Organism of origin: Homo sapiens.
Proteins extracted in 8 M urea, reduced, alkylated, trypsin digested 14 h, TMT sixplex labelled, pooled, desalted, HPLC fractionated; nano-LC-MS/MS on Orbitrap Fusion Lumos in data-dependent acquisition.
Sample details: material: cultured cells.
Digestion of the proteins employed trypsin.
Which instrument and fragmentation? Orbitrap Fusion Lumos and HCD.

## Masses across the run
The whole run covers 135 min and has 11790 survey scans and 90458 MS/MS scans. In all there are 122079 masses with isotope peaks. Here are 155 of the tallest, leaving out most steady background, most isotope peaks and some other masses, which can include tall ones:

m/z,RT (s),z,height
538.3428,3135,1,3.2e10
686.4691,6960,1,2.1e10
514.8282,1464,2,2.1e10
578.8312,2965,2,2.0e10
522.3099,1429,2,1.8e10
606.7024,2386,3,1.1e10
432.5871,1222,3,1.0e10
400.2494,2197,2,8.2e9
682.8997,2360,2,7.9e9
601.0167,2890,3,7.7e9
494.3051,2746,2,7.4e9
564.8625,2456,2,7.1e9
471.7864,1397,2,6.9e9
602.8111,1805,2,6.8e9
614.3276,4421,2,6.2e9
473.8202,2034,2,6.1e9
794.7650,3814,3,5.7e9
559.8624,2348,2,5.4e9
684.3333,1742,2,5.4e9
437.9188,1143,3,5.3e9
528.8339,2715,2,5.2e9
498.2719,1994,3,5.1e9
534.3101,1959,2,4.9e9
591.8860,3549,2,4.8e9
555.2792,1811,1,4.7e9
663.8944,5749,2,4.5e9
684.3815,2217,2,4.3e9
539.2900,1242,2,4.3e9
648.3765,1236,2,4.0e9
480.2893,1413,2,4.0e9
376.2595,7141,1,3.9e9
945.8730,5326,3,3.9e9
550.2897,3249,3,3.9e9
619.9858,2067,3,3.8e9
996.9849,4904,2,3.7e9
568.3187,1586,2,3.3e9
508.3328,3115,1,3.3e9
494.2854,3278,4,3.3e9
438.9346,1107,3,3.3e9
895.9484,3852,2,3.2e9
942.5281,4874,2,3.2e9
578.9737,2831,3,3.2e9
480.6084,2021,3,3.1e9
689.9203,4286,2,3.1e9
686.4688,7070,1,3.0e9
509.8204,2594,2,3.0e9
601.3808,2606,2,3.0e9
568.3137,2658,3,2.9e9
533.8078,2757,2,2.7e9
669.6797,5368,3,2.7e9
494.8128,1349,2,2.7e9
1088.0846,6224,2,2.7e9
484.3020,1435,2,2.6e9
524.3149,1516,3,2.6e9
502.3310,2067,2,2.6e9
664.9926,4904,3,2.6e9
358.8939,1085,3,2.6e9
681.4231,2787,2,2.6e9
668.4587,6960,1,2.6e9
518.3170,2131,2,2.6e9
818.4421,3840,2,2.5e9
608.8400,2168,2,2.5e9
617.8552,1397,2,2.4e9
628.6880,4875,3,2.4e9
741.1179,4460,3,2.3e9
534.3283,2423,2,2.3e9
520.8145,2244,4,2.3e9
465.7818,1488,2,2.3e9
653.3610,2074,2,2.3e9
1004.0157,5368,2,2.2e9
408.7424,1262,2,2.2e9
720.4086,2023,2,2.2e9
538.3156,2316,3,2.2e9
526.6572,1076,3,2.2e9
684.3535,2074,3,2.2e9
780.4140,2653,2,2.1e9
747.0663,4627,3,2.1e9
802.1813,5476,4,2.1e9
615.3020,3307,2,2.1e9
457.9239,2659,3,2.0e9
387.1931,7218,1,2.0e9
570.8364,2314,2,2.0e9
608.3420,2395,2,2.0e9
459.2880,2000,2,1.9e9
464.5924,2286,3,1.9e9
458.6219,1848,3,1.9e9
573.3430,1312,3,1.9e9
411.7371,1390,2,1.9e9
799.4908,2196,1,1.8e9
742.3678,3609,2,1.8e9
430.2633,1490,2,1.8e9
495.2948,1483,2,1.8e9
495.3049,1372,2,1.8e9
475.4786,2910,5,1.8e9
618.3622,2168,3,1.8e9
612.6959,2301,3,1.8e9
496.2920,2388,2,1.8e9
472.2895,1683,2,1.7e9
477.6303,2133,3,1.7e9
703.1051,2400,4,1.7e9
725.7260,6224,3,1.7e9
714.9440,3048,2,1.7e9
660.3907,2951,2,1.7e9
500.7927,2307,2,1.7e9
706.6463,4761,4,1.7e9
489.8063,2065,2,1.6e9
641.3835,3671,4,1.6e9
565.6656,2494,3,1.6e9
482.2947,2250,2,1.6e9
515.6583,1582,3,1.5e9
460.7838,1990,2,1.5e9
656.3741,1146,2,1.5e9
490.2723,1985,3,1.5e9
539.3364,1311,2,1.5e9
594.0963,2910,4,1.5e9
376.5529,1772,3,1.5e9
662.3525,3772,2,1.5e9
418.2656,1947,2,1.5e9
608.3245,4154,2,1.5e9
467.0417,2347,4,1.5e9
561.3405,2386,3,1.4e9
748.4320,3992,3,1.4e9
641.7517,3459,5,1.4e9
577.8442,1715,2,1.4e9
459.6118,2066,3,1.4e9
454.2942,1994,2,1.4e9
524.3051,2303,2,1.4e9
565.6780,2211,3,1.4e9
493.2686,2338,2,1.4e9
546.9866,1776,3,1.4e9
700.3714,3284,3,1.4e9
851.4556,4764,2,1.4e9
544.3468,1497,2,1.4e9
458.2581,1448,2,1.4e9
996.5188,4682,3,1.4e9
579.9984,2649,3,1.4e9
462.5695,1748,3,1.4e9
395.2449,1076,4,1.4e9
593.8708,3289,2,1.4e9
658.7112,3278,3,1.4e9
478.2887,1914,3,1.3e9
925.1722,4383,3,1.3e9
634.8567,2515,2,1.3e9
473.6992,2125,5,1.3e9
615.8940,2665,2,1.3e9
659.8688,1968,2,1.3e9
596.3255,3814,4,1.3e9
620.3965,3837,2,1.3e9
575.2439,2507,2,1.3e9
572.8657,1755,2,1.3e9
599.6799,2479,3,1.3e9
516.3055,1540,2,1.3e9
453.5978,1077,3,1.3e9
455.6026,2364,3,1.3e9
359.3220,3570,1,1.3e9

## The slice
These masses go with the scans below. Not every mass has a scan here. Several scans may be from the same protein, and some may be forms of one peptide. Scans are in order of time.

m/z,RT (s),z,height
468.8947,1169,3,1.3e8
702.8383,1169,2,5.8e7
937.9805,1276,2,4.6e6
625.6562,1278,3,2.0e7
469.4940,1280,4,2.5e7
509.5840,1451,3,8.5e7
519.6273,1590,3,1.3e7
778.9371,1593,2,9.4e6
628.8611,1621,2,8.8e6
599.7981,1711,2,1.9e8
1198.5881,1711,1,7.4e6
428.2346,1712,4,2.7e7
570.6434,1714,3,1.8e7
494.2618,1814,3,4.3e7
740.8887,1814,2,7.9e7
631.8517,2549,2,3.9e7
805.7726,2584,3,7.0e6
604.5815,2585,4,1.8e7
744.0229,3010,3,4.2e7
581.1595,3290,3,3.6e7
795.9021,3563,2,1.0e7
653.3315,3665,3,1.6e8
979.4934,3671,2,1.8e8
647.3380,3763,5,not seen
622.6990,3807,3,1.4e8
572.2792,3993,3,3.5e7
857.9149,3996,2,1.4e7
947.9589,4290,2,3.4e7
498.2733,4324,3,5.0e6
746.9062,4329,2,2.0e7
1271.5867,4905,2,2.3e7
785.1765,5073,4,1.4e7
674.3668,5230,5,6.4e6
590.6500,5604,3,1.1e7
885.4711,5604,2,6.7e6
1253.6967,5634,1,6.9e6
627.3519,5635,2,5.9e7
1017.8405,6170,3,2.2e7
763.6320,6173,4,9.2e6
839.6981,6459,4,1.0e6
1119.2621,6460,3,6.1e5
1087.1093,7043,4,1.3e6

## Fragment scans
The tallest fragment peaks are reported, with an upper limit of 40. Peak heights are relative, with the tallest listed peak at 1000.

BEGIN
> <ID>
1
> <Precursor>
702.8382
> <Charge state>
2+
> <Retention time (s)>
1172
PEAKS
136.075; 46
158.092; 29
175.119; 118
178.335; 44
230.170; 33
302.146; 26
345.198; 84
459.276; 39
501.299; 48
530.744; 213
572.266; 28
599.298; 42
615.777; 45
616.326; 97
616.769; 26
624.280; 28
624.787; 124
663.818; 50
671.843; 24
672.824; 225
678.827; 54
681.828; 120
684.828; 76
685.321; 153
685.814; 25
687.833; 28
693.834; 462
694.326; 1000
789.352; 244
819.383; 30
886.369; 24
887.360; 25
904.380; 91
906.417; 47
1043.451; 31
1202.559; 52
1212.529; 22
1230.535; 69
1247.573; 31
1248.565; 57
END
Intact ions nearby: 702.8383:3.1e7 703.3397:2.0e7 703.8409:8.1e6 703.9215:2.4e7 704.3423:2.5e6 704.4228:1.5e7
Candidates, best first:
- (tmt)-DRDGYSYGSR (confident, 99%)
Protein: Serine/arginine-rich splicing factor 6 (SRSF6, Q13247)
What each peak is:
| m/z | ion |
|---|---|
| 175.119 | y(1) |
| 789.352 | y(7) |
| 904.380 | y(8) |
| 530.744 | y(9)^2 |
| 345.198 | b(1) |
| 501.299 | b(2) |
| 616.326 | b(3) |
| 572.266 | b(8)^2 |
| 615.777 | b(9)^2 |
| 158.092 | y(1)-17 |
| 302.146 | y(3)-17 |
| 886.369 | y(8)-18 |
| 887.360 | y(8)-17 |
| 1043.451 | y(9)-17 |
| 599.298 | b(3)-17 |
| 819.383 | b(5)-17 |
| 906.417 | b(6)-17 |
| 693.834 | p-18^2 |
| 694.326 | p-17^2 |
| 136.075 | imm. Y |
| 230.170 | cleaved tag |

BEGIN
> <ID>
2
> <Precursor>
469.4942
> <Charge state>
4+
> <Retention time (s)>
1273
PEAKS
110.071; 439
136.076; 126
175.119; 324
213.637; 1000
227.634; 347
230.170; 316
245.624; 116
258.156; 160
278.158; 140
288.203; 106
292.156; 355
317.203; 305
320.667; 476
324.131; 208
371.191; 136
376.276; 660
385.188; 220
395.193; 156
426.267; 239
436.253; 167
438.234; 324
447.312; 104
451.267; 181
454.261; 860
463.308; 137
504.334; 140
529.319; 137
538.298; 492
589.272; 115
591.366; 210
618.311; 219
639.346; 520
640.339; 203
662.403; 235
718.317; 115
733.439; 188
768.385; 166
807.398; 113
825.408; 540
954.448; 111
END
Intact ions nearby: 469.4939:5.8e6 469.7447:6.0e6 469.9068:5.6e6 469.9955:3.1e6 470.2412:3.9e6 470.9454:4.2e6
Candidates, best first:
- ADHPPAEVTSHAASGAK(tmt) (confident, 99%)
Protein: LIM domain and actin-binding protein 1 (LIMA1, Q9UHB6)
What each peak is:
| m/z | ion |
|---|---|
| 376.276 | y(1) |
| 447.312 | y(2) |
| 504.334 | y(3) |
| 591.366 | y(4) |
| 662.403 | y(5) |
| 733.439 | y(6) |
| 324.131 | b(3) |
| 589.272 | b(6) |
| 718.317 | b(7) |
| 395.193 | internal PPAE |
| 110.071 | imm. H |
| 230.170 | cleaved tag |

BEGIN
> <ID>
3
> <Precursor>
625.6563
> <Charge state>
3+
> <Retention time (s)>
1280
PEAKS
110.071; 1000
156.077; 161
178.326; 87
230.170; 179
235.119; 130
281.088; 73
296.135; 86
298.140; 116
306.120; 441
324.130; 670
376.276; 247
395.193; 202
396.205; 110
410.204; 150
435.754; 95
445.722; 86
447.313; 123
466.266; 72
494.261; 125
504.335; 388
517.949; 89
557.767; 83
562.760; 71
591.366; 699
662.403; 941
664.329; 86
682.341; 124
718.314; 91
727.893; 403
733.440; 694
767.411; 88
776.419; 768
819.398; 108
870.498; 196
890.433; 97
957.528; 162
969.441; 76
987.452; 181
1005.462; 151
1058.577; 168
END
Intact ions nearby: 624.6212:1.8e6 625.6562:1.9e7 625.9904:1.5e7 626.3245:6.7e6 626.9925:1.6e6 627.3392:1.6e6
Same neutral mass as scan 2, in a different charge state and at about the same time. Shared peaks include scan 2's b(3), b(7), y(1), y(2), y(3), y(4), y(5) and y(6).
Candidates, best first:
- ADHPPAEVTSHAASGAK(tmt) (confident, 99%)
Protein: LIM domain and actin-binding protein 1 (LIMA1, Q9UHB6)
What each peak is:
| m/z | ion |
|---|---|
| 376.276 | y(1) |
| 447.313 | y(2) |
| 504.335 | y(3) |
| 591.366 | y(4) |
| 662.403 | y(5) |
| 733.440 | y(6) |
| 870.498 | y(7) |
| 435.754 | y(7)^2 |
| 957.528 | y(8) |
| 1058.577 | y(9) |
| 727.893 | y(13)^2 |
| 776.419 | y(14)^2 |
| 517.949 | y(14)^3 |
| 324.130 | b(3) |
| 718.314 | b(7) |
| 1005.462 | b(10) |
| 767.411 | y(14)-18^2 |
| 306.120 | b(3)-18 |
| 987.452 | b(10)-18 |
| 562.760 | b(11)-18^2 |
| 296.135 | a(3) |
| 235.119 | internal HP |
| 298.140 | internal PAE |
| 395.193 | internal PPAE |
| 494.261 | internal PPAEV |
| 110.071 | imm. H |
| 230.170 | cleaved tag |

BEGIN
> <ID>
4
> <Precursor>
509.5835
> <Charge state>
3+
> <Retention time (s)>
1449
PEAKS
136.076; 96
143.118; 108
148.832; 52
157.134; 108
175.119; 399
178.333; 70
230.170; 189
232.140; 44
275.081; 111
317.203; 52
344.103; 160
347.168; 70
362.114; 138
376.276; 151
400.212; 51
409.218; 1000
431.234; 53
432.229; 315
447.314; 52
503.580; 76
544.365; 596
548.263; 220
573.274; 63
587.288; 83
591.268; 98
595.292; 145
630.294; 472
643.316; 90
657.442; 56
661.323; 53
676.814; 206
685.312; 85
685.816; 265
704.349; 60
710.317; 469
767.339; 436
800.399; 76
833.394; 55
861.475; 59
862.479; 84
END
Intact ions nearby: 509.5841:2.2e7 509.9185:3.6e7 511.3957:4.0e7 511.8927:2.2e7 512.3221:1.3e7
Candidates, best first:
- (tmt)-SDYDGIGSRGDR (confident, 99%)
Protein: ATP-dependent RNA helicase DDX3X (DDX3X, O00571)
What each peak is:
| m/z | ion |
|---|---|
| 175.119 | y(1) |
| 347.168 | y(3) |
| 409.218 | y(8)^2 |
| 548.263 | y(10)^2 |
| 317.203 | b(1) |
| 432.229 | b(2) |
| 595.292 | b(3) |
| 710.317 | b(4) |
| 767.339 | b(5) |
| 676.814 | b(11)^2 |
| 573.274 | y(5)-17 |
| 630.294 | y(6)-17 |
| 800.399 | y(8)-17 |
| 400.212 | y(8)-18^2 |
| 503.580 | p-18^3 |
| 136.076 | imm. Y |
| 230.170 | cleaved tag |

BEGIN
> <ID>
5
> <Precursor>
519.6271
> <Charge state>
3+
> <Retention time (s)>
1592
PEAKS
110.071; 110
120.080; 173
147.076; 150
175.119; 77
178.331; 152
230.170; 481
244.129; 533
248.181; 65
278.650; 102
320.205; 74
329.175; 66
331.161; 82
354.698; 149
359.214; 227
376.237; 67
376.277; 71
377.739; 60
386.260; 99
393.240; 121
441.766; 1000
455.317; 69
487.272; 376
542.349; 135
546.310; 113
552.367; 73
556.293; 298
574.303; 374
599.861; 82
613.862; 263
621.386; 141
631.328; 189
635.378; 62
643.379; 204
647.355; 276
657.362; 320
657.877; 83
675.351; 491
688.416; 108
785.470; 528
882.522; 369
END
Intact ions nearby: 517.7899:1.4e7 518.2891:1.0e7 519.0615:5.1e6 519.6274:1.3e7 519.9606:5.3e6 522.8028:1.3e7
Candidates, best first:
- (tmt)-EQSTPPK(tmt)SPQ (confident, 99%)
Protein: La-related protein 4B (LARP4B, Q92615)
What each peak is:
| m/z | ion |
|---|---|
| 147.076 | y(1) |
| 244.129 | y(2) |
| 331.161 | y(3) |
| 688.416 | y(4) |
| 785.470 | y(5) |
| 393.240 | y(5)^2 |
| 882.522 | y(6) |
| 441.766 | y(6)^2 |
| 359.214 | b(1) |
| 487.272 | b(2) |
| 574.303 | b(3) |
| 675.351 | b(4) |
| 613.862 | b(7)^2 |
| 556.293 | b(3)-18 |
| 546.310 | a(3) |
| 647.355 | a(4) |
| 455.317 | internal PK(tmt) |
| 542.349 | internal PK(tmt)S |
| 552.367 | internal PPK(tmt) |
| 230.170 | cleaved tag |

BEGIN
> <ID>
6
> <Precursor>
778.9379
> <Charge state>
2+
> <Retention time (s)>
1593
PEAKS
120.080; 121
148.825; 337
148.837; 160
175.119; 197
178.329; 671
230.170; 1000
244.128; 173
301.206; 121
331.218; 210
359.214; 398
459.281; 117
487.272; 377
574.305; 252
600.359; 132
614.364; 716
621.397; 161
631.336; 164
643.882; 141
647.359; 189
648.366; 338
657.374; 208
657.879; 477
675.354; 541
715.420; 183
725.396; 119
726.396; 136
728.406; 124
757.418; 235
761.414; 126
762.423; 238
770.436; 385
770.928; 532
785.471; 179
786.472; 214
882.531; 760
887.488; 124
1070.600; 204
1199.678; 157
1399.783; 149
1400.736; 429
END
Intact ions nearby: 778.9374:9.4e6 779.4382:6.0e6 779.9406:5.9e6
The same neutral mass as scan 5, in a different charge state and at about the same time. The peaks in common include that scan's b(1), b(2), b(3), b(4), y(2), y(5) and y(6).
Candidates, best first:
- (tmt)-EQSTPPK(tmt)SPQ (confident, 98%)
Protein: La-related protein 4B (LARP4B, Q92615)
What each peak is:
| m/z | ion |
|---|---|
| 244.128 | y(2) |
| 785.471 | y(5) |
| 882.531 | y(6) |
| 1070.600 | y(8) |
| 359.214 | b(1) |
| 487.272 | b(2) |
| 574.305 | b(3) |
| 675.354 | b(4) |
| 657.374 | b(8)^2 |
| 648.366 | b(8)-18^2 |
| 331.218 | a(1) |
| 459.281 | a(2) |
| 647.359 | a(4) |
| 770.436 | p-17^2 |
| 230.170 | cleaved tag |

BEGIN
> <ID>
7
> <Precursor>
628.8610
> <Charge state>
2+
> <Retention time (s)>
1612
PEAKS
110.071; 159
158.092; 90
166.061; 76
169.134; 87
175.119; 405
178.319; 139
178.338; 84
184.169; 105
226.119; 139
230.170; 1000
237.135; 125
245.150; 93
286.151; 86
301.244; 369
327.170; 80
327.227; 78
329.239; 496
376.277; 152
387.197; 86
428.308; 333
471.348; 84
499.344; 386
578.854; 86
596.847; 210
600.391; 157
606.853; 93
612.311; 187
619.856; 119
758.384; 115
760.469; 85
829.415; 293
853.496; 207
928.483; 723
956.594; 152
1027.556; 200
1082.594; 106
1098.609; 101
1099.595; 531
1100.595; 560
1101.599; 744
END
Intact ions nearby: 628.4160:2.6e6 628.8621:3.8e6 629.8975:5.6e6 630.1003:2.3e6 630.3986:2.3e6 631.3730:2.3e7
Candidates, best first:
- (tmt)-VVAEPQTQR (confident, 99%)
Protein: La-related protein 4B (LARP4B, Q92615)
What each peak is:
| m/z | ion |
|---|---|
| 175.119 | y(1) |
| 758.384 | y(6) |
| 829.415 | y(7) |
| 928.483 | y(8) |
| 329.239 | b(1) |
| 428.308 | b(2) |
| 499.344 | b(3) |
| 853.496 | b(6) |
| 1082.594 | b(8) |
| 158.092 | y(1)-17 |
| 286.151 | y(2)-17 |
| 387.197 | y(3)-17 |
| 612.311 | y(5)-17 |
| 301.244 | a(1) |
| 471.348 | a(3) |
| 619.856 | p-18^2 |
| 226.119 | internal PQ |
| 230.170 | cleaved tag |

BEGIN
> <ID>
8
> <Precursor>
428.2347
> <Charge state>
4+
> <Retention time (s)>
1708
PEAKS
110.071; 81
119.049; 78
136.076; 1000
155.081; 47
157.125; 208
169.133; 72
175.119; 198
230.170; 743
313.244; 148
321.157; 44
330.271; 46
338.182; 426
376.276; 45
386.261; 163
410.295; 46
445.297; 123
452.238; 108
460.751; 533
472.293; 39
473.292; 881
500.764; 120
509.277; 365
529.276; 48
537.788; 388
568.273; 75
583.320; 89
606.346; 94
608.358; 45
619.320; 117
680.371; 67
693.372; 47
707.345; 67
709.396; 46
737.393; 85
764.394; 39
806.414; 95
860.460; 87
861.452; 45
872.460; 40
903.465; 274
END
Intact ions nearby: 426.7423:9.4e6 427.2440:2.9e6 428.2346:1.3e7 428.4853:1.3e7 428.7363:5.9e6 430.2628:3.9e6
Candidates, best first:
- DK(tmt)YGPPVRTEYR (confident, 99%)
Protein: Serine/arginine-rich splicing factor 6 (SRSF6, Q13247)
What each peak is:
| m/z | ion |
|---|---|
| 175.119 | y(1) |
| 338.182 | y(2) |
| 568.273 | y(4) |
| 460.751 | y(7)^2 |
| 509.277 | y(8)^2 |
| 537.788 | y(9)^2 |
| 619.320 | y(10)^2 |
| 473.292 | b(2) |
| 693.372 | b(4) |
| 321.157 | y(2)-17 |
| 707.345 | y(5)-17 |
| 806.414 | y(6)-17 |
| 903.465 | y(7)-17 |
| 452.238 | y(7)-17^2 |
| 500.764 | y(8)-17^2 |
| 529.276 | y(9)-17^2 |
| 445.297 | a(2) |
| 608.358 | a(3) |
| 155.081 | internal GP |
| 583.320 | internal PVRTE |
| 680.371 | internal PPVRTE |
| 136.076 | imm. Y |
| 230.170 | cleaved tag |

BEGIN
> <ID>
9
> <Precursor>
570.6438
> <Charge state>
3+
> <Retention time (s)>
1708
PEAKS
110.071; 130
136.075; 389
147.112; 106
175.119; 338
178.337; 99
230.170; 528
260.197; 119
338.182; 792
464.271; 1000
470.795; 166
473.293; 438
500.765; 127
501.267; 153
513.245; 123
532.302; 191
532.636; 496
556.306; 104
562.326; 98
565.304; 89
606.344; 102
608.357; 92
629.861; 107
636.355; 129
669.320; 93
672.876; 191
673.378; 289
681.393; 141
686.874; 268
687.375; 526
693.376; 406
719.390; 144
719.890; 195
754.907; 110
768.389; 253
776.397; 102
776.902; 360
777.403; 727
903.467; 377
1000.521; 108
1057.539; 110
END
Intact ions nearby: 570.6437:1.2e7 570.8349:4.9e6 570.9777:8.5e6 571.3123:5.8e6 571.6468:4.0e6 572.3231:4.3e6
The same neutral mass as scan 8, in a different charge state and at about the same time. The peaks in common include that scan's b(2), b(4), y(1) and y(2).
Candidates, best first:
- DK(tmt)YGPPVRTEYR (probable, 85%)
- something else (unlikely, 15%)
Protein: Serine/arginine-rich splicing factor 6 (SRSF6, Q13247)
What each peak is:
| m/z | ion |
|---|---|
| 175.119 | y(1) |
| 338.182 | y(2) |
| 532.302 | y(11)^3 |
| 473.293 | b(2) |
| 636.355 | b(3) |
| 693.376 | b(4) |
| 686.874 | b(10)^2 |
| 903.467 | y(7)-17 |
| 1000.521 | y(8)-17 |
| 500.765 | y(8)-17^2 |
| 1057.539 | y(9)-17 |
| 608.357 | a(3) |
| 136.075 | imm. Y |
| 230.170 | cleaved tag |
| 501.267 | y(8)-17^2 M+1 |

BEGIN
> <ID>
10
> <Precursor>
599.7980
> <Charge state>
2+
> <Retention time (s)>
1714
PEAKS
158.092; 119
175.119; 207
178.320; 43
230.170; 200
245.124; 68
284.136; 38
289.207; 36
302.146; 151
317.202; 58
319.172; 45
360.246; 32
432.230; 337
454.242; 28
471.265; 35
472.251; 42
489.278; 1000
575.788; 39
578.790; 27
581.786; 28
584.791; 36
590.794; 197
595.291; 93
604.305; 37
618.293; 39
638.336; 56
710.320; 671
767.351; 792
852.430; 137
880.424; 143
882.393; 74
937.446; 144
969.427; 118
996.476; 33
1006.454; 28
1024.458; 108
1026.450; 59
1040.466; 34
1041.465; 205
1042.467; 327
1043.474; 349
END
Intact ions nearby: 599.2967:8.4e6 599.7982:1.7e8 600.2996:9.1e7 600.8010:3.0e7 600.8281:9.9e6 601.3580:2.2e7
Against scan 4, the neutral mass is about 328.15 Da lighter. The peaks in common include scan 4's b(1), b(2), b(3), b(4) and y(1).
Candidates, best first:
- (tmt)-SDYDGIGSR (confident, 99%)
Protein: ATP-dependent RNA helicase DDX3X (DDX3X, O00571)
What each peak is:
| m/z | ion |
|---|---|
| 175.119 | y(1) |
| 319.172 | y(3) |
| 489.278 | y(5) |
| 604.305 | y(6) |
| 882.393 | y(8) |
| 317.202 | b(1) |
| 432.230 | b(2) |
| 595.291 | b(3) |
| 710.320 | b(4) |
| 880.424 | b(6) |
| 937.446 | b(7) |
| 158.092 | y(1)-17 |
| 245.124 | y(2)-17 |
| 302.146 | y(3)-17 |
| 471.265 | y(5)-18 |
| 472.251 | y(5)-17 |
| 289.207 | a(1) |
| 852.430 | a(6) |
| 590.794 | p-18^2 |
| 230.170 | cleaved tag |

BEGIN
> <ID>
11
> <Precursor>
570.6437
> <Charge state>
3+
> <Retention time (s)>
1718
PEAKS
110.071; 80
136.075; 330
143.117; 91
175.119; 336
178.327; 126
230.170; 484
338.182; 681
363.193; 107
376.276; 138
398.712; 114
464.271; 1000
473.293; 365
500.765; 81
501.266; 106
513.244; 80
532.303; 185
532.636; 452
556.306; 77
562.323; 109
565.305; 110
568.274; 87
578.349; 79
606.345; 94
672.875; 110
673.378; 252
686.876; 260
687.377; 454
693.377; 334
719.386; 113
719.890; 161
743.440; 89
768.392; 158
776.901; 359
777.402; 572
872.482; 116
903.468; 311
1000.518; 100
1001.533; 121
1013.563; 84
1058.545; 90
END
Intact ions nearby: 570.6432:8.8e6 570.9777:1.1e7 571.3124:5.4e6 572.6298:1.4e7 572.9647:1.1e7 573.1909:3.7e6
Same precursor as scan 9 and at about the same time. Recurring here: scan 9's b(2), b(4), b(10)^2, y(1), y(2) and y(11)^3.
Candidates, best first:
- DK(tmt)YGPPVRTEYR (probable, 85%)
- something else (unlikely, 15%)
Protein: Serine/arginine-rich splicing factor 6 (SRSF6, Q13247)
What each peak is:
| m/z | ion |
|---|---|
| 175.119 | y(1) |
| 338.182 | y(2) |
| 568.274 | y(4) |
| 532.303 | y(11)^3 |
| 473.293 | b(2) |
| 693.377 | b(4) |
| 686.876 | b(10)^2 |
| 903.468 | y(7)-17 |
| 1000.518 | y(8)-17 |
| 500.765 | y(8)-17^2 |
| 578.349 | internal K(tmt)YG |
| 136.075 | imm. Y |
| 230.170 | cleaved tag |

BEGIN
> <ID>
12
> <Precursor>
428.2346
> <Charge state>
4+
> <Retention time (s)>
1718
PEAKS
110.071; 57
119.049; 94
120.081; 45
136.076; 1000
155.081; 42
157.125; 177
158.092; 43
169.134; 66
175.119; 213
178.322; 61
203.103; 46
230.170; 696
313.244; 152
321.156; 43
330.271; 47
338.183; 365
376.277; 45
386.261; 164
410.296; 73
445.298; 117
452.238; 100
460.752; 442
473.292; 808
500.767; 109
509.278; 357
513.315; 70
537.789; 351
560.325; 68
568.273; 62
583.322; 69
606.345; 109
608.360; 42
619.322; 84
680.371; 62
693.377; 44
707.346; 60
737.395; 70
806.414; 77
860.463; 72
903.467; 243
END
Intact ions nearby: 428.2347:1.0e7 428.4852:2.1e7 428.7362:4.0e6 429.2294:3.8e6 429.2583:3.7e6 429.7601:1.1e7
The same neutral mass as scan 11, at another charge and at about the same time. Recurring here: scan 11's b(2), b(4), y(1), y(2) and y(4).
Candidates, best first:
- DK(tmt)YGPPVRTEYR (confident, 99%)
Protein: Serine/arginine-rich splicing factor 6 (SRSF6, Q13247)
What each peak is:
| m/z | ion |
|---|---|
| 175.119 | y(1) |
| 338.183 | y(2) |
| 568.273 | y(4) |
| 460.752 | y(7)^2 |
| 509.278 | y(8)^2 |
| 537.789 | y(9)^2 |
| 619.322 | y(10)^2 |
| 473.292 | b(2) |
| 693.377 | b(4) |
| 158.092 | y(1)-17 |
| 321.156 | y(2)-17 |
| 707.346 | y(5)-17 |
| 806.414 | y(6)-17 |
| 903.467 | y(7)-17 |
| 452.238 | y(7)-17^2 |
| 500.767 | y(8)-17^2 |
| 445.298 | a(2) |
| 608.360 | a(3) |
| 155.081 | internal GP |
| 583.322 | internal PVRTE |
| 680.371 | internal PPVRTE |
| 136.076 | imm. Y |
| 230.170 | cleaved tag |

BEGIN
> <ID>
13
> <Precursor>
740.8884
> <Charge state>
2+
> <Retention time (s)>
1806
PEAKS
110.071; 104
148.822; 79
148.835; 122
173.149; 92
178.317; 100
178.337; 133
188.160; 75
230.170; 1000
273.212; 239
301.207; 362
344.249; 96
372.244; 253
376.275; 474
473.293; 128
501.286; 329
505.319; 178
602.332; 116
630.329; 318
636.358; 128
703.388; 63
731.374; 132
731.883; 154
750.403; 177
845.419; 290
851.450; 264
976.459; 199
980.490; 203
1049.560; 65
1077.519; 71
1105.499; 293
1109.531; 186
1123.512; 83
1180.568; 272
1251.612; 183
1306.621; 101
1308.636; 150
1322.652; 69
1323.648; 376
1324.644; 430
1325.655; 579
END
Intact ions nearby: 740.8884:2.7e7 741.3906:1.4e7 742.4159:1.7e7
Candidates, best first:
- (tmt)-AAEETNMEK(tmt) (confident, 99%)
Protein: LIM domain and actin-binding protein 1 (LIMA1, Q9UHB6)
What each peak is:
| m/z | ion |
|---|---|
| 376.275 | y(1) |
| 505.319 | y(2) |
| 636.358 | y(3) |
| 750.403 | y(4) |
| 851.450 | y(5) |
| 980.490 | y(6) |
| 1109.531 | y(7) |
| 1180.568 | y(8) |
| 301.207 | b(1) |
| 372.244 | b(2) |
| 501.286 | b(3) |
| 630.329 | b(4) |
| 731.374 | b(5) |
| 845.419 | b(6) |
| 976.459 | b(7) |
| 1105.499 | b(8) |
| 273.212 | a(1) |
| 344.249 | a(2) |
| 473.293 | a(3) |
| 602.332 | a(4) |
| 731.883 | p-18^2 |
| 230.170 | cleaved tag |

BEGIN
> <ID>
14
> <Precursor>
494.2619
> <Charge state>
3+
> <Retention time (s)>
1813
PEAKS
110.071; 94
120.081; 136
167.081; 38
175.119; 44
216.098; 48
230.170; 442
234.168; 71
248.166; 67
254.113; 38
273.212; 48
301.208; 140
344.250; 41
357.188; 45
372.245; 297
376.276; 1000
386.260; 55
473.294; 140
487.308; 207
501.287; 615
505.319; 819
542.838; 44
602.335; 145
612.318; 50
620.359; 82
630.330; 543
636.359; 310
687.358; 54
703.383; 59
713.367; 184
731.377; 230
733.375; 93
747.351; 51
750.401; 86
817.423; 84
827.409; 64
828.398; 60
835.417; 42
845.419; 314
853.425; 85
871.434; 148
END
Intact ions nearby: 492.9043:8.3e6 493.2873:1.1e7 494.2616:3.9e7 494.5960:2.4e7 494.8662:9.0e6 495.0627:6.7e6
Same neutral mass as scan 13, at another charge and at about the same time. Recurring here: that scan's b(3), b(4), b(5), b(6), y(1), y(2), y(3) and y(4).
Candidates, best first:
- (tmt)-AAEETNMEK(tmt) (confident, 99%)
Protein: LIM domain and actin-binding protein 1 (LIMA1, Q9UHB6)
What each peak is:
| m/z | ion |
|---|---|
| 376.276 | y(1) |
| 505.319 | y(2) |
| 636.359 | y(3) |
| 750.401 | y(4) |
| 301.208 | b(1) |
| 372.245 | b(2) |
| 501.287 | b(3) |
| 630.330 | b(4) |
| 731.377 | b(5) |
| 845.419 | b(6) |
| 487.308 | y(2)-18 |
| 733.375 | y(4)-17 |
| 612.318 | b(4)-18 |
| 713.367 | b(5)-18 |
| 827.409 | b(6)-18 |
| 828.398 | b(6)-17 |
| 273.212 | a(1) |
| 344.250 | a(2) |
| 473.294 | a(3) |
| 602.335 | a(4) |
| 703.383 | a(5) |
| 817.423 | a(6) |
| 216.098 | internal TN |
| 230.170 | cleaved tag |

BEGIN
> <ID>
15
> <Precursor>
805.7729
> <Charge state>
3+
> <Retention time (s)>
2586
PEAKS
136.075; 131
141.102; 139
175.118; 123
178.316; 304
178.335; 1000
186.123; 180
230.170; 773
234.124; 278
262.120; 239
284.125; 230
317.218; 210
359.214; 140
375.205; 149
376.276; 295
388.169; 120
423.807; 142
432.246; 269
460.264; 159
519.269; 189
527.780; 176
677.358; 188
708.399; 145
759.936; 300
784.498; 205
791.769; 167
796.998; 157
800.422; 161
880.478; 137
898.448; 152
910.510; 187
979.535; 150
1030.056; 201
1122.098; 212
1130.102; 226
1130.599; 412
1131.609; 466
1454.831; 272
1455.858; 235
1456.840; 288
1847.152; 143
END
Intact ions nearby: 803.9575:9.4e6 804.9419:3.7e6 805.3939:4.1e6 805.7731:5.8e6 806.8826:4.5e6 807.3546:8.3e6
Candidates, best first:
- (tmt)-ETHSVDRLPSALTATAC(cam)K(tmt) (probable, 90%)
Protein: La-related protein 4B (LARP4B, Q92615)
What each peak is:
| m/z | ion |
|---|---|
| 376.276 | y(1) |
| 708.399 | y(4) |
| 880.478 | y(6) |
| 359.214 | b(1) |
| 460.264 | b(2) |
| 898.448 | b(6) |
| 527.780 | b(7)^2 |
| 519.269 | b(7)-17^2 |
| 230.170 | cleaved tag |

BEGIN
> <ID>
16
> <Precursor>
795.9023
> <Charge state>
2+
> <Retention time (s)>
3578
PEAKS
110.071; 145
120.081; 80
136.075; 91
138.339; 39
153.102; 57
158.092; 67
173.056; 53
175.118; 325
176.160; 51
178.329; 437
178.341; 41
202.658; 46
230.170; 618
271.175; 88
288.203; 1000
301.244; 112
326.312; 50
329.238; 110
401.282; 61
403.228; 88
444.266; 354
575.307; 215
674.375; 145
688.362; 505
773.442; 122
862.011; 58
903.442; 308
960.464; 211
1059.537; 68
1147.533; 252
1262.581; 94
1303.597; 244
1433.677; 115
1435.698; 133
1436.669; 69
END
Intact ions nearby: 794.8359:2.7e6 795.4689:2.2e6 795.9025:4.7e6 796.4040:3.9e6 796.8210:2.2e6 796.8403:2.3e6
Candidates, best first:
- (tmt)-VDMVNDGVEDLR (confident, 99%)
Protein: Glutathione S-transferase P (GSTP1, P09211)
What each peak is:
| m/z | ion |
|---|---|
| 175.118 | y(1) |
| 288.203 | y(2) |
| 403.228 | y(3) |
| 688.362 | y(6) |
| 1147.533 | y(10) |
| 1262.581 | y(11) |
| 329.238 | b(1) |
| 444.266 | b(2) |
| 575.307 | b(3) |
| 674.375 | b(4) |
| 903.442 | b(6) |
| 960.464 | b(7) |
| 1059.537 | b(8) |
| 1303.597 | b(10) |
| 158.092 | y(1)-17 |
| 271.175 | y(2)-17 |
| 301.244 | a(1) |
| 173.056 | internal DG |
| 230.170 | cleaved tag |

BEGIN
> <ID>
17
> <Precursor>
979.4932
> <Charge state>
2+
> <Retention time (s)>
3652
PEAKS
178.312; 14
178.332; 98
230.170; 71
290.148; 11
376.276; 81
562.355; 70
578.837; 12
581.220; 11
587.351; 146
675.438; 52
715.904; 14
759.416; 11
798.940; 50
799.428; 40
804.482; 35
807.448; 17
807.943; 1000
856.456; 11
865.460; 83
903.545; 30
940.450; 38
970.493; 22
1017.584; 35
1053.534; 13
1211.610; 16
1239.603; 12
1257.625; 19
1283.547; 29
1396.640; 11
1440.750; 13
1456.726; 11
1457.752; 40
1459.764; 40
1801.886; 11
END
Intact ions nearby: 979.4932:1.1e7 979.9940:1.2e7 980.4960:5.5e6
Candidates, best first:
- (ac)-ADDPSAADRNVEIWK(tmt) (confident, 99%)
Protein: Eukaryotic peptide chain release factor subunit 1 (ETF1, P62495)
What each peak is:
| m/z | ion |
|---|---|
| 376.276 | y(1) |
| 562.355 | y(2) |
| 675.438 | y(3) |
| 804.482 | y(4) |
| 903.545 | y(5) |
| 1017.584 | y(6) |
| 587.351 | y(7)^2 |
| 715.904 | y(10)^2 |
| 759.416 | y(11)^2 |
| 807.943 | y(12)^2 |
| 865.460 | y(13)^2 |
| 1283.547 | b(12) |
| 1396.640 | b(13) |
| 578.837 | y(7)-17^2 |
| 798.940 | y(12)-18^2 |
| 799.428 | y(12)-17^2 |
| 856.456 | y(13)-18^2 |
| 581.220 | b(6)-18 |
| 970.493 | p-18^2 |
| 230.170 | cleaved tag |

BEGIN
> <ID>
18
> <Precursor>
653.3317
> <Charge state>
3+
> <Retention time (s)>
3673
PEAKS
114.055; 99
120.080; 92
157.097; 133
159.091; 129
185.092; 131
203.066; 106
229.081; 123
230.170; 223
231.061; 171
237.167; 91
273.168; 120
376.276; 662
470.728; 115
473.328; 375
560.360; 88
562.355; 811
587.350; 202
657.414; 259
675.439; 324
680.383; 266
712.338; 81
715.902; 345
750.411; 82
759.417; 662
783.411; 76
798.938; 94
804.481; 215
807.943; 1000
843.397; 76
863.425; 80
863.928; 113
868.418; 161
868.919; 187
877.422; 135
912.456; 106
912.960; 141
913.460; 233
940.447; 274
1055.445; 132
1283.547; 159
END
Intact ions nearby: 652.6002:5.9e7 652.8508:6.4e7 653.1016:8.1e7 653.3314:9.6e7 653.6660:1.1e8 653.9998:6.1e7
Same neutral mass as scan 17, at another charge and at about the same time. Shared peaks include scan 17's y(1), y(2), y(3), y(4), y(7)^2, y(10)^2, y(11)^2 and y(12)^2.
Candidates, best first:
- (ac)-ADDPSAADRNVEIWK(tmt) (confident, 99%)
Protein: Eukaryotic peptide chain release factor subunit 1 (ETF1, P62495)
What each peak is:
| m/z | ion |
|---|---|
| 376.276 | y(1) |
| 562.355 | y(2) |
| 675.439 | y(3) |
| 804.481 | y(4) |
| 587.350 | y(7)^2 |
| 680.383 | y(9)^2 |
| 715.902 | y(10)^2 |
| 759.417 | y(11)^2 |
| 807.943 | y(12)^2 |
| 114.055 | b(1) |
| 229.081 | b(2) |
| 1055.445 | b(10) |
| 1283.547 | b(12) |
| 273.168 | y(2)-17^2 |
| 750.411 | y(11)-18^2 |
| 798.938 | y(12)-18^2 |
| 157.097 | internal PS-28 |
| 185.092 | internal PS |
| 203.066 | internal DD-28 |
| 231.061 | internal DD |
| 159.091 | imm. W |
| 230.170 | cleaved tag |

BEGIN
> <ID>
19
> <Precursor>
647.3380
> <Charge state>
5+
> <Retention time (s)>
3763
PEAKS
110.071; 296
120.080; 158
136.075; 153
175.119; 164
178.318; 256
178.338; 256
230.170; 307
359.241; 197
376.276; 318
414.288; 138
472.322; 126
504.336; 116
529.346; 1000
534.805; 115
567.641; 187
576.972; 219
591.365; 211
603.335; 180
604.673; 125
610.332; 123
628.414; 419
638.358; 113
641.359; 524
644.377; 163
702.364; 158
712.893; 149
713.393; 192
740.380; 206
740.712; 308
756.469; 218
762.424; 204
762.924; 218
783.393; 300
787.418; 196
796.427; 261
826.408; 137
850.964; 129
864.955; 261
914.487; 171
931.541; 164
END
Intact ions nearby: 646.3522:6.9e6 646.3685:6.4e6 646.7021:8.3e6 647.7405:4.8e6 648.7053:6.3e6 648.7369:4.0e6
Candidates, best first:
- (tmt)-LAIEAGFHHIDSAHVYNNEEQVGLAIR (confident, 99%)
Protein: Aldo-keto reductase family 1 member C2 (AKR1C2, P52895)
What each peak is:
| m/z | ion |
|---|---|
| 175.119 | y(1) |
| 359.241 | y(3) |
| 472.322 | y(4) |
| 529.346 | y(5) |
| 628.414 | y(6) |
| 756.469 | y(7) |
| 414.288 | b(2) |
| 931.541 | b(7) |
| 534.805 | b(8)^2 |
| 603.335 | b(9)^2 |
| 796.427 | b(13)^2 |
| 864.955 | b(14)^2 |
| 576.972 | b(14)^3 |
| 914.487 | b(15)^2 |
| 702.364 | b(17)^3 |
| 740.380 | b(18)^3 |
| 783.393 | b(19)^3 |
| 826.408 | b(20)^3 |
| 787.418 | b(13)-18^2 |
| 110.071 | imm. H |
| 120.080 | imm. F |
| 136.075 | imm. Y |
| 230.170 | cleaved tag |
| 740.712 | b(18)^3 M+1 |

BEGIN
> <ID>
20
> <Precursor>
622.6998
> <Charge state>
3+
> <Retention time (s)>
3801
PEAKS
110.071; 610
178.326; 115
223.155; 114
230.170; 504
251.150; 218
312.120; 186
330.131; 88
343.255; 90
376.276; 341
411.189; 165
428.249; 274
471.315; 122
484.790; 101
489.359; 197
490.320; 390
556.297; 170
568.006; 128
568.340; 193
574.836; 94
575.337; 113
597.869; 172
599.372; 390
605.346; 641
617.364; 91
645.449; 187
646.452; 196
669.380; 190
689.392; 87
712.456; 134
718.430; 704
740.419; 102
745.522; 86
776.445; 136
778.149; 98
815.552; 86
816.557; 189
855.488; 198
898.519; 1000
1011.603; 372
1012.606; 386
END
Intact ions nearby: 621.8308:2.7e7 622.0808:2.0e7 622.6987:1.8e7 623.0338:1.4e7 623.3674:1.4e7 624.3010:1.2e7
Candidates, best first:
- (tmt)-LGAQLADLHLDNK(tmt) (confident, 99%)
Protein: Ketosamine-3-kinase (FN3KRP, Q9HA64)
What each peak is:
| m/z | ion |
|---|---|
| 376.276 | y(1) |
| 490.320 | y(2) |
| 605.346 | y(3) |
| 718.430 | y(4) |
| 855.488 | y(5) |
| 428.249 | y(5)^2 |
| 484.790 | y(6)^2 |
| 343.255 | b(1) |
| 471.315 | b(3) |
| 599.372 | b(4) |
| 712.456 | b(5) |
| 898.519 | b(7) |
| 1011.603 | b(8) |
| 574.836 | b(9)^2 |
| 689.392 | y(10)-18^2 |
| 223.155 | internal LH-28 |
| 251.150 | internal LH |
| 110.071 | imm. H |
| 230.170 | cleaved tag |
| 575.337 | b(9)^2 M+1 |
| 1012.606 | b(8) M+1 |

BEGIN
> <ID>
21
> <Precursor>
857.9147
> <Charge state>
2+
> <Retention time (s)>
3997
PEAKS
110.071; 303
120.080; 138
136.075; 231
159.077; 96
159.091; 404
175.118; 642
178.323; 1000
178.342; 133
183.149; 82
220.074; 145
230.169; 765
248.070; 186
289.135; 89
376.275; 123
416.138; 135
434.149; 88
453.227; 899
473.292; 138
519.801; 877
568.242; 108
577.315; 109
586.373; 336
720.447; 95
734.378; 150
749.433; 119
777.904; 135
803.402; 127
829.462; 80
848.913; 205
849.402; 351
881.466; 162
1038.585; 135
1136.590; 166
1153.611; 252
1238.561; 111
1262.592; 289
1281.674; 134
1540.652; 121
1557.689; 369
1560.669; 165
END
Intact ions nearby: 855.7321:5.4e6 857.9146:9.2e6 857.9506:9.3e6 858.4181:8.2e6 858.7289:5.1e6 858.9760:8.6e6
Candidates, best first:
- C(cam)SWQDLK(tmt)DFMR (confident, 99%)
Protein: Serine/arginine-rich splicing factor 6 (SRSF6, Q13247)
What each peak is:
| m/z | ion |
|---|---|
| 175.118 | y(1) |
| 453.227 | y(3) |
| 1038.585 | y(6) |
| 519.801 | y(6)^2 |
| 1153.611 | y(7) |
| 577.315 | y(7)^2 |
| 1281.674 | y(8) |
| 734.378 | y(9)^2 |
| 777.904 | y(10)^2 |
| 248.070 | b(2) |
| 434.149 | b(3) |
| 1262.592 | b(8) |
| 289.135 | y(2)-17 |
| 1136.590 | y(7)-17 |
| 416.138 | b(3)-18 |
| 220.074 | a(2) |
| 848.913 | p-18^2 |
| 849.402 | p-17^2 |
| 473.292 | internal K(tmt)D |
| 586.373 | internal DLK(tmt) |
| 120.080 | imm. F |
| 159.091 | imm. W |
| 230.169 | cleaved tag |

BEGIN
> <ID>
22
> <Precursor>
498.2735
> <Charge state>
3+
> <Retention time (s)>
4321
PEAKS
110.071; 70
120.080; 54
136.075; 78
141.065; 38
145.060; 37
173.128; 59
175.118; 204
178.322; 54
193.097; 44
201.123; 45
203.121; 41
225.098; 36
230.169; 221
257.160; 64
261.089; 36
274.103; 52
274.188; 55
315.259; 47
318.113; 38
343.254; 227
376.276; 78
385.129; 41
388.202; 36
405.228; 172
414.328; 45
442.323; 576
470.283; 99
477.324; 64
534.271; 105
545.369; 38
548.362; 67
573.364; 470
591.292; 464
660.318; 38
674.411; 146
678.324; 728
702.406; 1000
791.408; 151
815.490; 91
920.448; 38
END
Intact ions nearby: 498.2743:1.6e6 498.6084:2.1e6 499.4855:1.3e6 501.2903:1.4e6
Candidates, best first:
- (tmt)-LVMELSGEMVR (confident, 99%)
Protein: NADH dehydrogenase [ubiquinone] iron-sulfur protein 2, mitochondrial (NDUFS2, O75306)
What each peak is:
| m/z | ion |
|---|---|
| 175.118 | y(1) |
| 274.188 | y(2) |
| 405.228 | y(3) |
| 203.121 | y(3)^2 |
| 534.271 | y(4) |
| 591.292 | y(5) |
| 678.324 | y(6) |
| 791.408 | y(7) |
| 920.448 | y(8) |
| 343.254 | b(1) |
| 442.323 | b(2) |
| 573.364 | b(3) |
| 702.406 | b(4) |
| 815.490 | b(5) |
| 257.160 | y(2)-17 |
| 388.202 | y(3)-17 |
| 660.318 | y(6)-18 |
| 315.259 | a(1) |
| 414.328 | a(2) |
| 545.369 | a(3) |
| 674.411 | a(4) |
| 145.060 | internal SG |
| 173.128 | internal LS-28 |
| 201.123 | internal LS |
| 261.089 | internal ME |
| 274.103 | internal SGE |
| 318.113 | internal GEM |
| 230.169 | cleaved tag |

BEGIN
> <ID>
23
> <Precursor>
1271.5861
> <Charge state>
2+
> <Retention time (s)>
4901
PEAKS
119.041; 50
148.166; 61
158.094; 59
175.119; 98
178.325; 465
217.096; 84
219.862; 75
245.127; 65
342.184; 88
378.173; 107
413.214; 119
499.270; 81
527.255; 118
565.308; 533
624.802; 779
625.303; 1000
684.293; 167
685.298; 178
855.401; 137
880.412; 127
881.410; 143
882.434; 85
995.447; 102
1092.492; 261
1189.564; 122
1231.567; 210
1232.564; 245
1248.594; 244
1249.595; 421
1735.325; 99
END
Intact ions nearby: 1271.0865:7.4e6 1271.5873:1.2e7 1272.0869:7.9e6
Candidates, best first: no confident match

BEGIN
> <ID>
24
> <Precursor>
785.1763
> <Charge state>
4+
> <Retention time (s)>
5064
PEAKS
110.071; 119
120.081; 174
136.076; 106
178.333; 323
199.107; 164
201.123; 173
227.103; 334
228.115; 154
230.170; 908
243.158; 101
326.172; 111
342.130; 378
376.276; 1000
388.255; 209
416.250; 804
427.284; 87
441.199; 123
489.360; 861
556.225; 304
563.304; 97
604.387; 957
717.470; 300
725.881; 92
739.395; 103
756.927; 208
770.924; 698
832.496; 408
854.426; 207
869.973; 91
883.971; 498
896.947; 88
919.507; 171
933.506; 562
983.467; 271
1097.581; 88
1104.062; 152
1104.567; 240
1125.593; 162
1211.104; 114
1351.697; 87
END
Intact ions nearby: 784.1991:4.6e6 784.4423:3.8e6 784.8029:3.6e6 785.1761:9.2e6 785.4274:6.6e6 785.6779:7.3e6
Candidates, best first:
- (tmt)-WPPEDEISK(tmt)PEVPEDVDLDLK(tmt) (confident, 99%)
Protein: LIM domain and actin-binding protein 1 (LIMA1, Q9UHB6)
What each peak is:
| m/z | ion |
|---|---|
| 376.276 | y(1) |
| 489.360 | y(2) |
| 604.387 | y(3) |
| 717.470 | y(4) |
| 832.496 | y(5) |
| 416.250 | b(1) |
| 739.395 | b(4) |
| 854.426 | b(5) |
| 983.467 | b(6) |
| 770.924 | b(9)^2 |
| 883.971 | b(11)^2 |
| 933.506 | b(12)^2 |
| 1104.062 | b(15)^2 |
| 1211.104 | b(17)^2 |
| 388.255 | a(1) |
| 199.107 | internal PE-28 |
| 201.123 | internal IS |
| 227.103 | internal PE |
| 326.172 | internal PEV |
| 342.130 | internal PED |
| 441.199 | internal VPED |
| 556.225 | internal PEDVD |
| 230.170 | cleaved tag |
| 1104.567 | b(15)^2 M+1 |

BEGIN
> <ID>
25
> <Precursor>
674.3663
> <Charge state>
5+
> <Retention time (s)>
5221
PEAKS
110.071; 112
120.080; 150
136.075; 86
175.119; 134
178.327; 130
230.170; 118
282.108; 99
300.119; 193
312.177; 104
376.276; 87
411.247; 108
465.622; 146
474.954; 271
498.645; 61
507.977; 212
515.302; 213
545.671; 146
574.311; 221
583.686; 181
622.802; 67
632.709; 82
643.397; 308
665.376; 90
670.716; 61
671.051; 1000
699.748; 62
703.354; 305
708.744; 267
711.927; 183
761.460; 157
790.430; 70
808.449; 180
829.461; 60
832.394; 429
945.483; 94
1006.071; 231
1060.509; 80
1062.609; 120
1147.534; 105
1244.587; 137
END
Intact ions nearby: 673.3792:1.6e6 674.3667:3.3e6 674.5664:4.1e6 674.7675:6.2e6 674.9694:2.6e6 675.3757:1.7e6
Candidates, best first:
- (tmt)-GLDISNVK(tmt)HVINFDLPSDIEEYVHR (confident, 99%)
Protein: ATP-dependent RNA helicase DDX3X (DDX3X, O00571)
What each peak is:
| m/z | ion |
|---|---|
| 175.119 | y(1) |
| 312.177 | y(2) |
| 411.247 | y(3) |
| 574.311 | y(4) |
| 703.354 | y(5) |
| 832.394 | y(6) |
| 945.483 | y(7) |
| 1060.509 | y(8) |
| 1147.534 | y(9) |
| 1244.587 | y(10) |
| 622.802 | y(10)^2 |
| 515.302 | b(3) |
| 829.461 | b(6) |
| 643.397 | b(8)^2 |
| 711.927 | b(9)^2 |
| 474.954 | b(9)^3 |
| 761.460 | b(10)^2 |
| 507.977 | b(10)^3 |
| 545.671 | b(11)^3 |
| 583.686 | b(12)^3 |
| 632.709 | b(13)^3 |
| 1006.071 | b(14)^2 |
| 671.051 | b(14)^3 |
| 1062.609 | b(15)^2 |
| 708.744 | b(15)^3 |
| 808.449 | b(18)^3 |
| 282.108 | internal PSD-18 |
| 300.119 | internal PSD |
| 110.071 | imm. H |
| 120.080 | imm. F |
| 136.075 | imm. Y |
| 230.170 | cleaved tag |

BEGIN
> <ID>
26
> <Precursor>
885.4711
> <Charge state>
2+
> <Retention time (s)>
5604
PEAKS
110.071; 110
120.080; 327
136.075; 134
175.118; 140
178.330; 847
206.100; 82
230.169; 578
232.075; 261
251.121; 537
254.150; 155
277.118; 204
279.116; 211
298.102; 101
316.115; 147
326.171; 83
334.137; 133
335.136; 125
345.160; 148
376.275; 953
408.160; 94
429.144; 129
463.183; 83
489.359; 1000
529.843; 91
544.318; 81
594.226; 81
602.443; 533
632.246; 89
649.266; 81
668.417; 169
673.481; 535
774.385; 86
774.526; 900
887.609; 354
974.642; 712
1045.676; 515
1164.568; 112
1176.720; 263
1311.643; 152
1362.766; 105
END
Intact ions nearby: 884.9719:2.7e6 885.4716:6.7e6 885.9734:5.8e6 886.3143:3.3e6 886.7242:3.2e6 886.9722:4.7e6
Candidates, best first:
- MFEGEMASLTAILK(tmt) (confident, 99%)
Protein: Ketosamine-3-kinase (FN3KRP, Q9HA64)
What each peak is:
| m/z | ion |
|---|---|
| 376.275 | y(1) |
| 489.359 | y(2) |
| 602.443 | y(3) |
| 673.481 | y(4) |
| 774.526 | y(5) |
| 887.609 | y(6) |
| 974.642 | y(7) |
| 1045.676 | y(8) |
| 1176.720 | y(9) |
| 279.116 | b(2) |
| 408.160 | b(3) |
| 594.226 | b(5) |
| 251.121 | a(2) |
| 277.118 | internal FE |
| 298.102 | internal EGE-18 |
| 316.115 | internal EGE |
| 334.137 | internal FEG |
| 463.183 | internal FEGE |
| 120.080 | imm. F |
| 230.169 | cleaved tag |

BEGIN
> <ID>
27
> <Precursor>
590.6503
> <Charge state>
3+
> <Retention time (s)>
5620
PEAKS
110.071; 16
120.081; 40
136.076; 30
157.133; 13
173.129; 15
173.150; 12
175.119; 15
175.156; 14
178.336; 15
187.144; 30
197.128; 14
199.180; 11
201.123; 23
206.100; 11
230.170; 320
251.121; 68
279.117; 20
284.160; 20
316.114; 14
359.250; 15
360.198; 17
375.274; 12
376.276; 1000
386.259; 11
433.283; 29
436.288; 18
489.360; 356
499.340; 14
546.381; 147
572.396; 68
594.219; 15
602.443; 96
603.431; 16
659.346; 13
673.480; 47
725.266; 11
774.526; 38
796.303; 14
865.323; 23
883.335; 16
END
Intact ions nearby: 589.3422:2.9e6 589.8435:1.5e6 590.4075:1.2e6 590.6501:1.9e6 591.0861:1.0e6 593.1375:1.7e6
Same neutral mass as scan 26, at another charge and at about the same time. Shared peaks include that scan's b(2), b(5), y(1), y(2), y(3), y(4) and y(5).
Candidates, best first:
- MFEGEMASLTAILK(tmt) (confident, 99%)
Protein: Ketosamine-3-kinase (FN3KRP, Q9HA64)
What each peak is:
| m/z | ion |
|---|---|
| 376.276 | y(1) |
| 489.360 | y(2) |
| 602.443 | y(3) |
| 673.480 | y(4) |
| 774.526 | y(5) |
| 279.117 | b(2) |
| 594.219 | b(5) |
| 725.266 | b(6) |
| 796.303 | b(7) |
| 883.335 | b(8) |
| 359.250 | y(1)-17 |
| 865.323 | b(8)-18 |
| 251.121 | a(2) |
| 173.129 | internal SL-28 |
| 201.123 | internal SL |
| 316.114 | internal EGE |
| 120.081 | imm. F |
| 230.170 | cleaved tag |

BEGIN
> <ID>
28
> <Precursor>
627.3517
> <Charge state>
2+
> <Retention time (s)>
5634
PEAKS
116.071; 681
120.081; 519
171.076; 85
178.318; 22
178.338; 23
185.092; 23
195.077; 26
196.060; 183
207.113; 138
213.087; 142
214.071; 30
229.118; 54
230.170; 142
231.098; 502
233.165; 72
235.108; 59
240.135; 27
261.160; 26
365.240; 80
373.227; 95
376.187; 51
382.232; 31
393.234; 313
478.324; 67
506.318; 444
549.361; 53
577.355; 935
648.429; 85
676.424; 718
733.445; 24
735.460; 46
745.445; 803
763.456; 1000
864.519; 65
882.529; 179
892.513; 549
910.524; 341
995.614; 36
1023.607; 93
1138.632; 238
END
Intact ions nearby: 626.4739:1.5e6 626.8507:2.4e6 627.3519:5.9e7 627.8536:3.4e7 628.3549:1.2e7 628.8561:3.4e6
Candidates, best first:
- (tmt)-YIAVSFIDP (confident, 99%)
Protein: Procollagen-lysine,2-oxoglutarate 5-dioxygenase 2 (PLOD2, O00469)
What each peak is:
| m/z | ion |
|---|---|
| 116.071 | y(1) |
| 231.098 | y(2) |
| 393.234 | b(1) |
| 506.318 | b(2) |
| 577.355 | b(3) |
| 676.424 | b(4) |
| 763.456 | b(5) |
| 910.524 | b(6) |
| 1023.607 | b(7) |
| 1138.632 | b(8) |
| 213.087 | y(2)-18 |
| 745.445 | b(5)-18 |
| 892.513 | b(6)-18 |
| 365.240 | a(1) |
| 478.324 | a(2) |
| 549.361 | a(3) |
| 648.429 | a(4) |
| 735.460 | a(5) |
| 882.529 | a(6) |
| 995.614 | a(7) |
| 207.113 | internal SF-28 |
| 229.118 | internal ID |
| 233.165 | internal FI-28 |
| 235.108 | internal SF |
| 261.160 | internal FI |
| 376.187 | internal FID |
| 120.081 | imm. F |
| 230.170 | cleaved tag |

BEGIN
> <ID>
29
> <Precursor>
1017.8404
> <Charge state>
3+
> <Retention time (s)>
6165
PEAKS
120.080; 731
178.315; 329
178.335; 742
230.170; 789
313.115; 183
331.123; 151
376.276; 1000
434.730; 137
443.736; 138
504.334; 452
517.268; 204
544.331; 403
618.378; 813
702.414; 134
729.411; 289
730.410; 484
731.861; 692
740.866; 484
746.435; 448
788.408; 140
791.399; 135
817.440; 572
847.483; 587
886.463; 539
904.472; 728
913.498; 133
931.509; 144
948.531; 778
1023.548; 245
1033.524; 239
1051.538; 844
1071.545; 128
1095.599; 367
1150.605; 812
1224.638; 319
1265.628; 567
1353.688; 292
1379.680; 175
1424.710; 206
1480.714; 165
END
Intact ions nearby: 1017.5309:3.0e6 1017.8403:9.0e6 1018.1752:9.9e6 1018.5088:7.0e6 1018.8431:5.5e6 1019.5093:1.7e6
Candidates, best first:
- (tmt)-SLNWSSFVDNTFAEEFTTQNQK(tmt) (confident, 99%)
Protein: LIM domain and actin-binding protein 1 (LIMA1, Q9UHB6)
What each peak is:
| m/z | ion |
|---|---|
| 376.276 | y(1) |
| 504.334 | y(2) |
| 618.378 | y(3) |
| 746.435 | y(4) |
| 847.483 | y(5) |
| 948.531 | y(6) |
| 1095.599 | y(7) |
| 1224.638 | y(8) |
| 1353.688 | y(9) |
| 1424.710 | y(10) |
| 544.331 | b(3) |
| 730.410 | b(4) |
| 817.440 | b(5) |
| 904.472 | b(6) |
| 1051.538 | b(7) |
| 1150.605 | b(8) |
| 1265.628 | b(9) |
| 1379.680 | b(10) |
| 1480.714 | b(11) |
| 729.411 | y(4)-17 |
| 931.509 | y(6)-17 |
| 886.463 | b(6)-18 |
| 1033.524 | b(7)-18 |
| 702.414 | a(4) |
| 1023.548 | a(7) |
| 313.115 | internal DNT-18 |
| 331.123 | internal DNT |
| 120.080 | imm. F |
| 230.170 | cleaved tag |

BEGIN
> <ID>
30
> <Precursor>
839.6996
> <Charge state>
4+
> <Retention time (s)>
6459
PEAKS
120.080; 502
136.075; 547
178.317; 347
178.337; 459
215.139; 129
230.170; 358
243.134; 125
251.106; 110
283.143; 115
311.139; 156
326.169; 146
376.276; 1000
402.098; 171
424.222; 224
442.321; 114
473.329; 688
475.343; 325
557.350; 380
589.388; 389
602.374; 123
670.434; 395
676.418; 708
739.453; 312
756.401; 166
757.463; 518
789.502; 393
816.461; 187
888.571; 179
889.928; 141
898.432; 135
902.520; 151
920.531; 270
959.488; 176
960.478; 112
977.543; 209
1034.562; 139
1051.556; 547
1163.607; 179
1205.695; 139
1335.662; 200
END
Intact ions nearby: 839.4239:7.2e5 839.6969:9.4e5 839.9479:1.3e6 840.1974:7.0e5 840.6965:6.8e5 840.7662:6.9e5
Candidates, best first:
- (tmt)-LVDISYGGEN(deam)GFNQAIELSTEVLSNVK(tmt) (probable, 90%)
Protein: Eukaryotic peptide chain release factor subunit 1 (ETF1, P62495)
What each peak is:
| m/z | ion |
|---|---|
| 376.276 | y(1) |
| 475.343 | y(2) |
| 589.388 | y(3) |
| 676.418 | y(4) |
| 789.502 | y(5) |
| 888.571 | y(6) |
| 1205.695 | y(9) |
| 442.321 | b(2) |
| 557.350 | b(3) |
| 670.434 | b(4) |
| 757.463 | b(5) |
| 920.531 | b(6) |
| 977.543 | b(7) |
| 1034.562 | b(8) |
| 1163.607 | b(9) |
| 1335.662 | b(11) |
| 739.453 | b(5)-18 |
| 902.520 | b(6)-18 |
| 215.139 | internal IE-28 |
| 243.134 | internal IE |
| 120.080 | imm. F |
| 136.075 | imm. Y |
| 230.170 | cleaved tag |

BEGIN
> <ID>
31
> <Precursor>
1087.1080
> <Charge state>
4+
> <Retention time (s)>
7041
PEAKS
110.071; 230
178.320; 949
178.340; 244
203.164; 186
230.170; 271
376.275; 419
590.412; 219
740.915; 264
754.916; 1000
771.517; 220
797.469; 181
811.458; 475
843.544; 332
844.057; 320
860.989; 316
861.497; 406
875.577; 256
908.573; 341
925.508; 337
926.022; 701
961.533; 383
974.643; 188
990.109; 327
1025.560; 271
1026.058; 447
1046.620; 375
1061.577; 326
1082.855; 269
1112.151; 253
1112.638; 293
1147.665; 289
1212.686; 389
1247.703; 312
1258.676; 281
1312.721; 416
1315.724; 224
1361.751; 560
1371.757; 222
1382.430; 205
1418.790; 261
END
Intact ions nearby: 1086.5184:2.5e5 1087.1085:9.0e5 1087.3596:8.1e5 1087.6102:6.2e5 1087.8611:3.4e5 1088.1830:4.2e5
Candidates, best first: unidentified

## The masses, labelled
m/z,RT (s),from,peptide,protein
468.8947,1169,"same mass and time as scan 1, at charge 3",(tmt)-DRDGYSYGSR,SRSF6
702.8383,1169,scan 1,(tmt)-DRDGYSYGSR,SRSF6
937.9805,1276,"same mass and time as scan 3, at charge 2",ADHPPAEVTSHAASGAK(tmt),LIMA1
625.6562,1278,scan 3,ADHPPAEVTSHAASGAK(tmt),LIMA1
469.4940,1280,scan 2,ADHPPAEVTSHAASGAK(tmt),LIMA1
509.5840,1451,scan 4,(tmt)-SDYDGIGSRGDR,DDX3X
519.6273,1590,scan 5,(tmt)-EQSTPPK(tmt)SPQ,LARP4B
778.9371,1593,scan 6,(tmt)-EQSTPPK(tmt)SPQ,LARP4B
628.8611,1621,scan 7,(tmt)-VVAEPQTQR,LARP4B
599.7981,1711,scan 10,(tmt)-SDYDGIGSR,DDX3X
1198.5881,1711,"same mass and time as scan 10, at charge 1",(tmt)-SDYDGIGSR,DDX3X
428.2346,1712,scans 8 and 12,DK(tmt)YGPPVRTEYR,SRSF6
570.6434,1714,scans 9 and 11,DK(tmt)YGPPVRTEYR,SRSF6
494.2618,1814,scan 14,(tmt)-AAEETNMEK(tmt),LIMA1
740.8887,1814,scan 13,(tmt)-AAEETNMEK(tmt),LIMA1
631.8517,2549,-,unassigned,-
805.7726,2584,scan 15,(tmt)-ETHSVDRLPSALTATAC(cam)K(tmt),LARP4B
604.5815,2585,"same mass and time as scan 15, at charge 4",(tmt)-ETHSVDRLPSALTATAC(cam)K(tmt),LARP4B
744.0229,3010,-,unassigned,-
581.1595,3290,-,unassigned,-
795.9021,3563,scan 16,(tmt)-VDMVNDGVEDLR,GSTP1
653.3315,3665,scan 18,(ac)-ADDPSAADRNVEIWK(tmt),ETF1
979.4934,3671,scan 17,(ac)-ADDPSAADRNVEIWK(tmt),ETF1
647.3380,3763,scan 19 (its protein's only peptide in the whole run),(tmt)-LAIEAGFHHIDSAHVYNNEEQVGLAIR,AKR1C2 (rests on one peptide)
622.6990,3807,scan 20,(tmt)-LGAQLADLHLDNK(tmt),FN3KRP
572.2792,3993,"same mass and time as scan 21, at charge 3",C(cam)SWQDLK(tmt)DFMR,SRSF6
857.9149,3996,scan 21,C(cam)SWQDLK(tmt)DFMR,SRSF6
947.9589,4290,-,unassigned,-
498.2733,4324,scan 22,(tmt)-LVMELSGEMVR,NDUFS2
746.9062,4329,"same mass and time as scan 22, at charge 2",(tmt)-LVMELSGEMVR,NDUFS2
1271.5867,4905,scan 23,unassigned,-
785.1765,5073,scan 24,(tmt)-WPPEDEISK(tmt)PEVPEDVDLDLK(tmt),LIMA1
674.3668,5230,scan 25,(tmt)-GLDISNVK(tmt)HVINFDLPSDIEEYVHR,DDX3X
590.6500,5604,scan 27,MFEGEMASLTAILK(tmt),FN3KRP
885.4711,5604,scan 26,MFEGEMASLTAILK(tmt),FN3KRP
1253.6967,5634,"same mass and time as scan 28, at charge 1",(tmt)-YIAVSFIDP,PLOD2
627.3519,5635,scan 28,(tmt)-YIAVSFIDP,PLOD2
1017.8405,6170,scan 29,(tmt)-SLNWSSFVDNTFAEEFTTQNQK(tmt),LIMA1
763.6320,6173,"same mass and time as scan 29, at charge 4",(tmt)-SLNWSSFVDNTFAEEFTTQNQK(tmt),LIMA1
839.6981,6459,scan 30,(tmt)-LVDISYGGEN(deam)GFNQAIELSTEVLSNVK(tmt),ETF1
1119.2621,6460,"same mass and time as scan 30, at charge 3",(tmt)-LVDISYGGEN(deam)GFNQAIELSTEVLSNVK(tmt),ETF1
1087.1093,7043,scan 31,unassigned,-

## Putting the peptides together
- Scans 1, 8, 9, 11, 12 and 21: 3 peptides of Serine/arginine-rich splicing factor 6 (SRSF6, Q13247). These scans cover residues 76-85, 100-111 and 121-131 of its 344 residues.
- Scans 2, 3, 13, 14, 24 and 29: 4 peptides of LIM domain and actin-binding protein 1 (LIMA1, Q9UHB6). These scans cover residues 44-52, 101-117, 556-576 and 704-725 of its 759 residues.
- Scans 4, 10 and 25: 3 peptides of ATP-dependent RNA helicase DDX3X (DDX3X, O00571). These scans cover residues 102-113 and 504-528 of its 662 residues.
- Scans 5, 6, 7 and 15: 3 peptides of La-related protein 4B (LARP4B, Q92615). These scans cover residues 9-17, 617-634 and 729-738 of its 738 residues.
- Scans 17, 18 and 30: 2 peptides of Eukaryotic peptide chain release factor subunit 1 (ETF1, P62495). These scans cover residues 2-16 and 253-279 of its 437 residues.
- Scans 20, 26 and 27: 2 peptides of Ketosamine-3-kinase (FN3KRP, Q9HA64). These scans cover residues 51-64 and 103-115 of its 309 residues.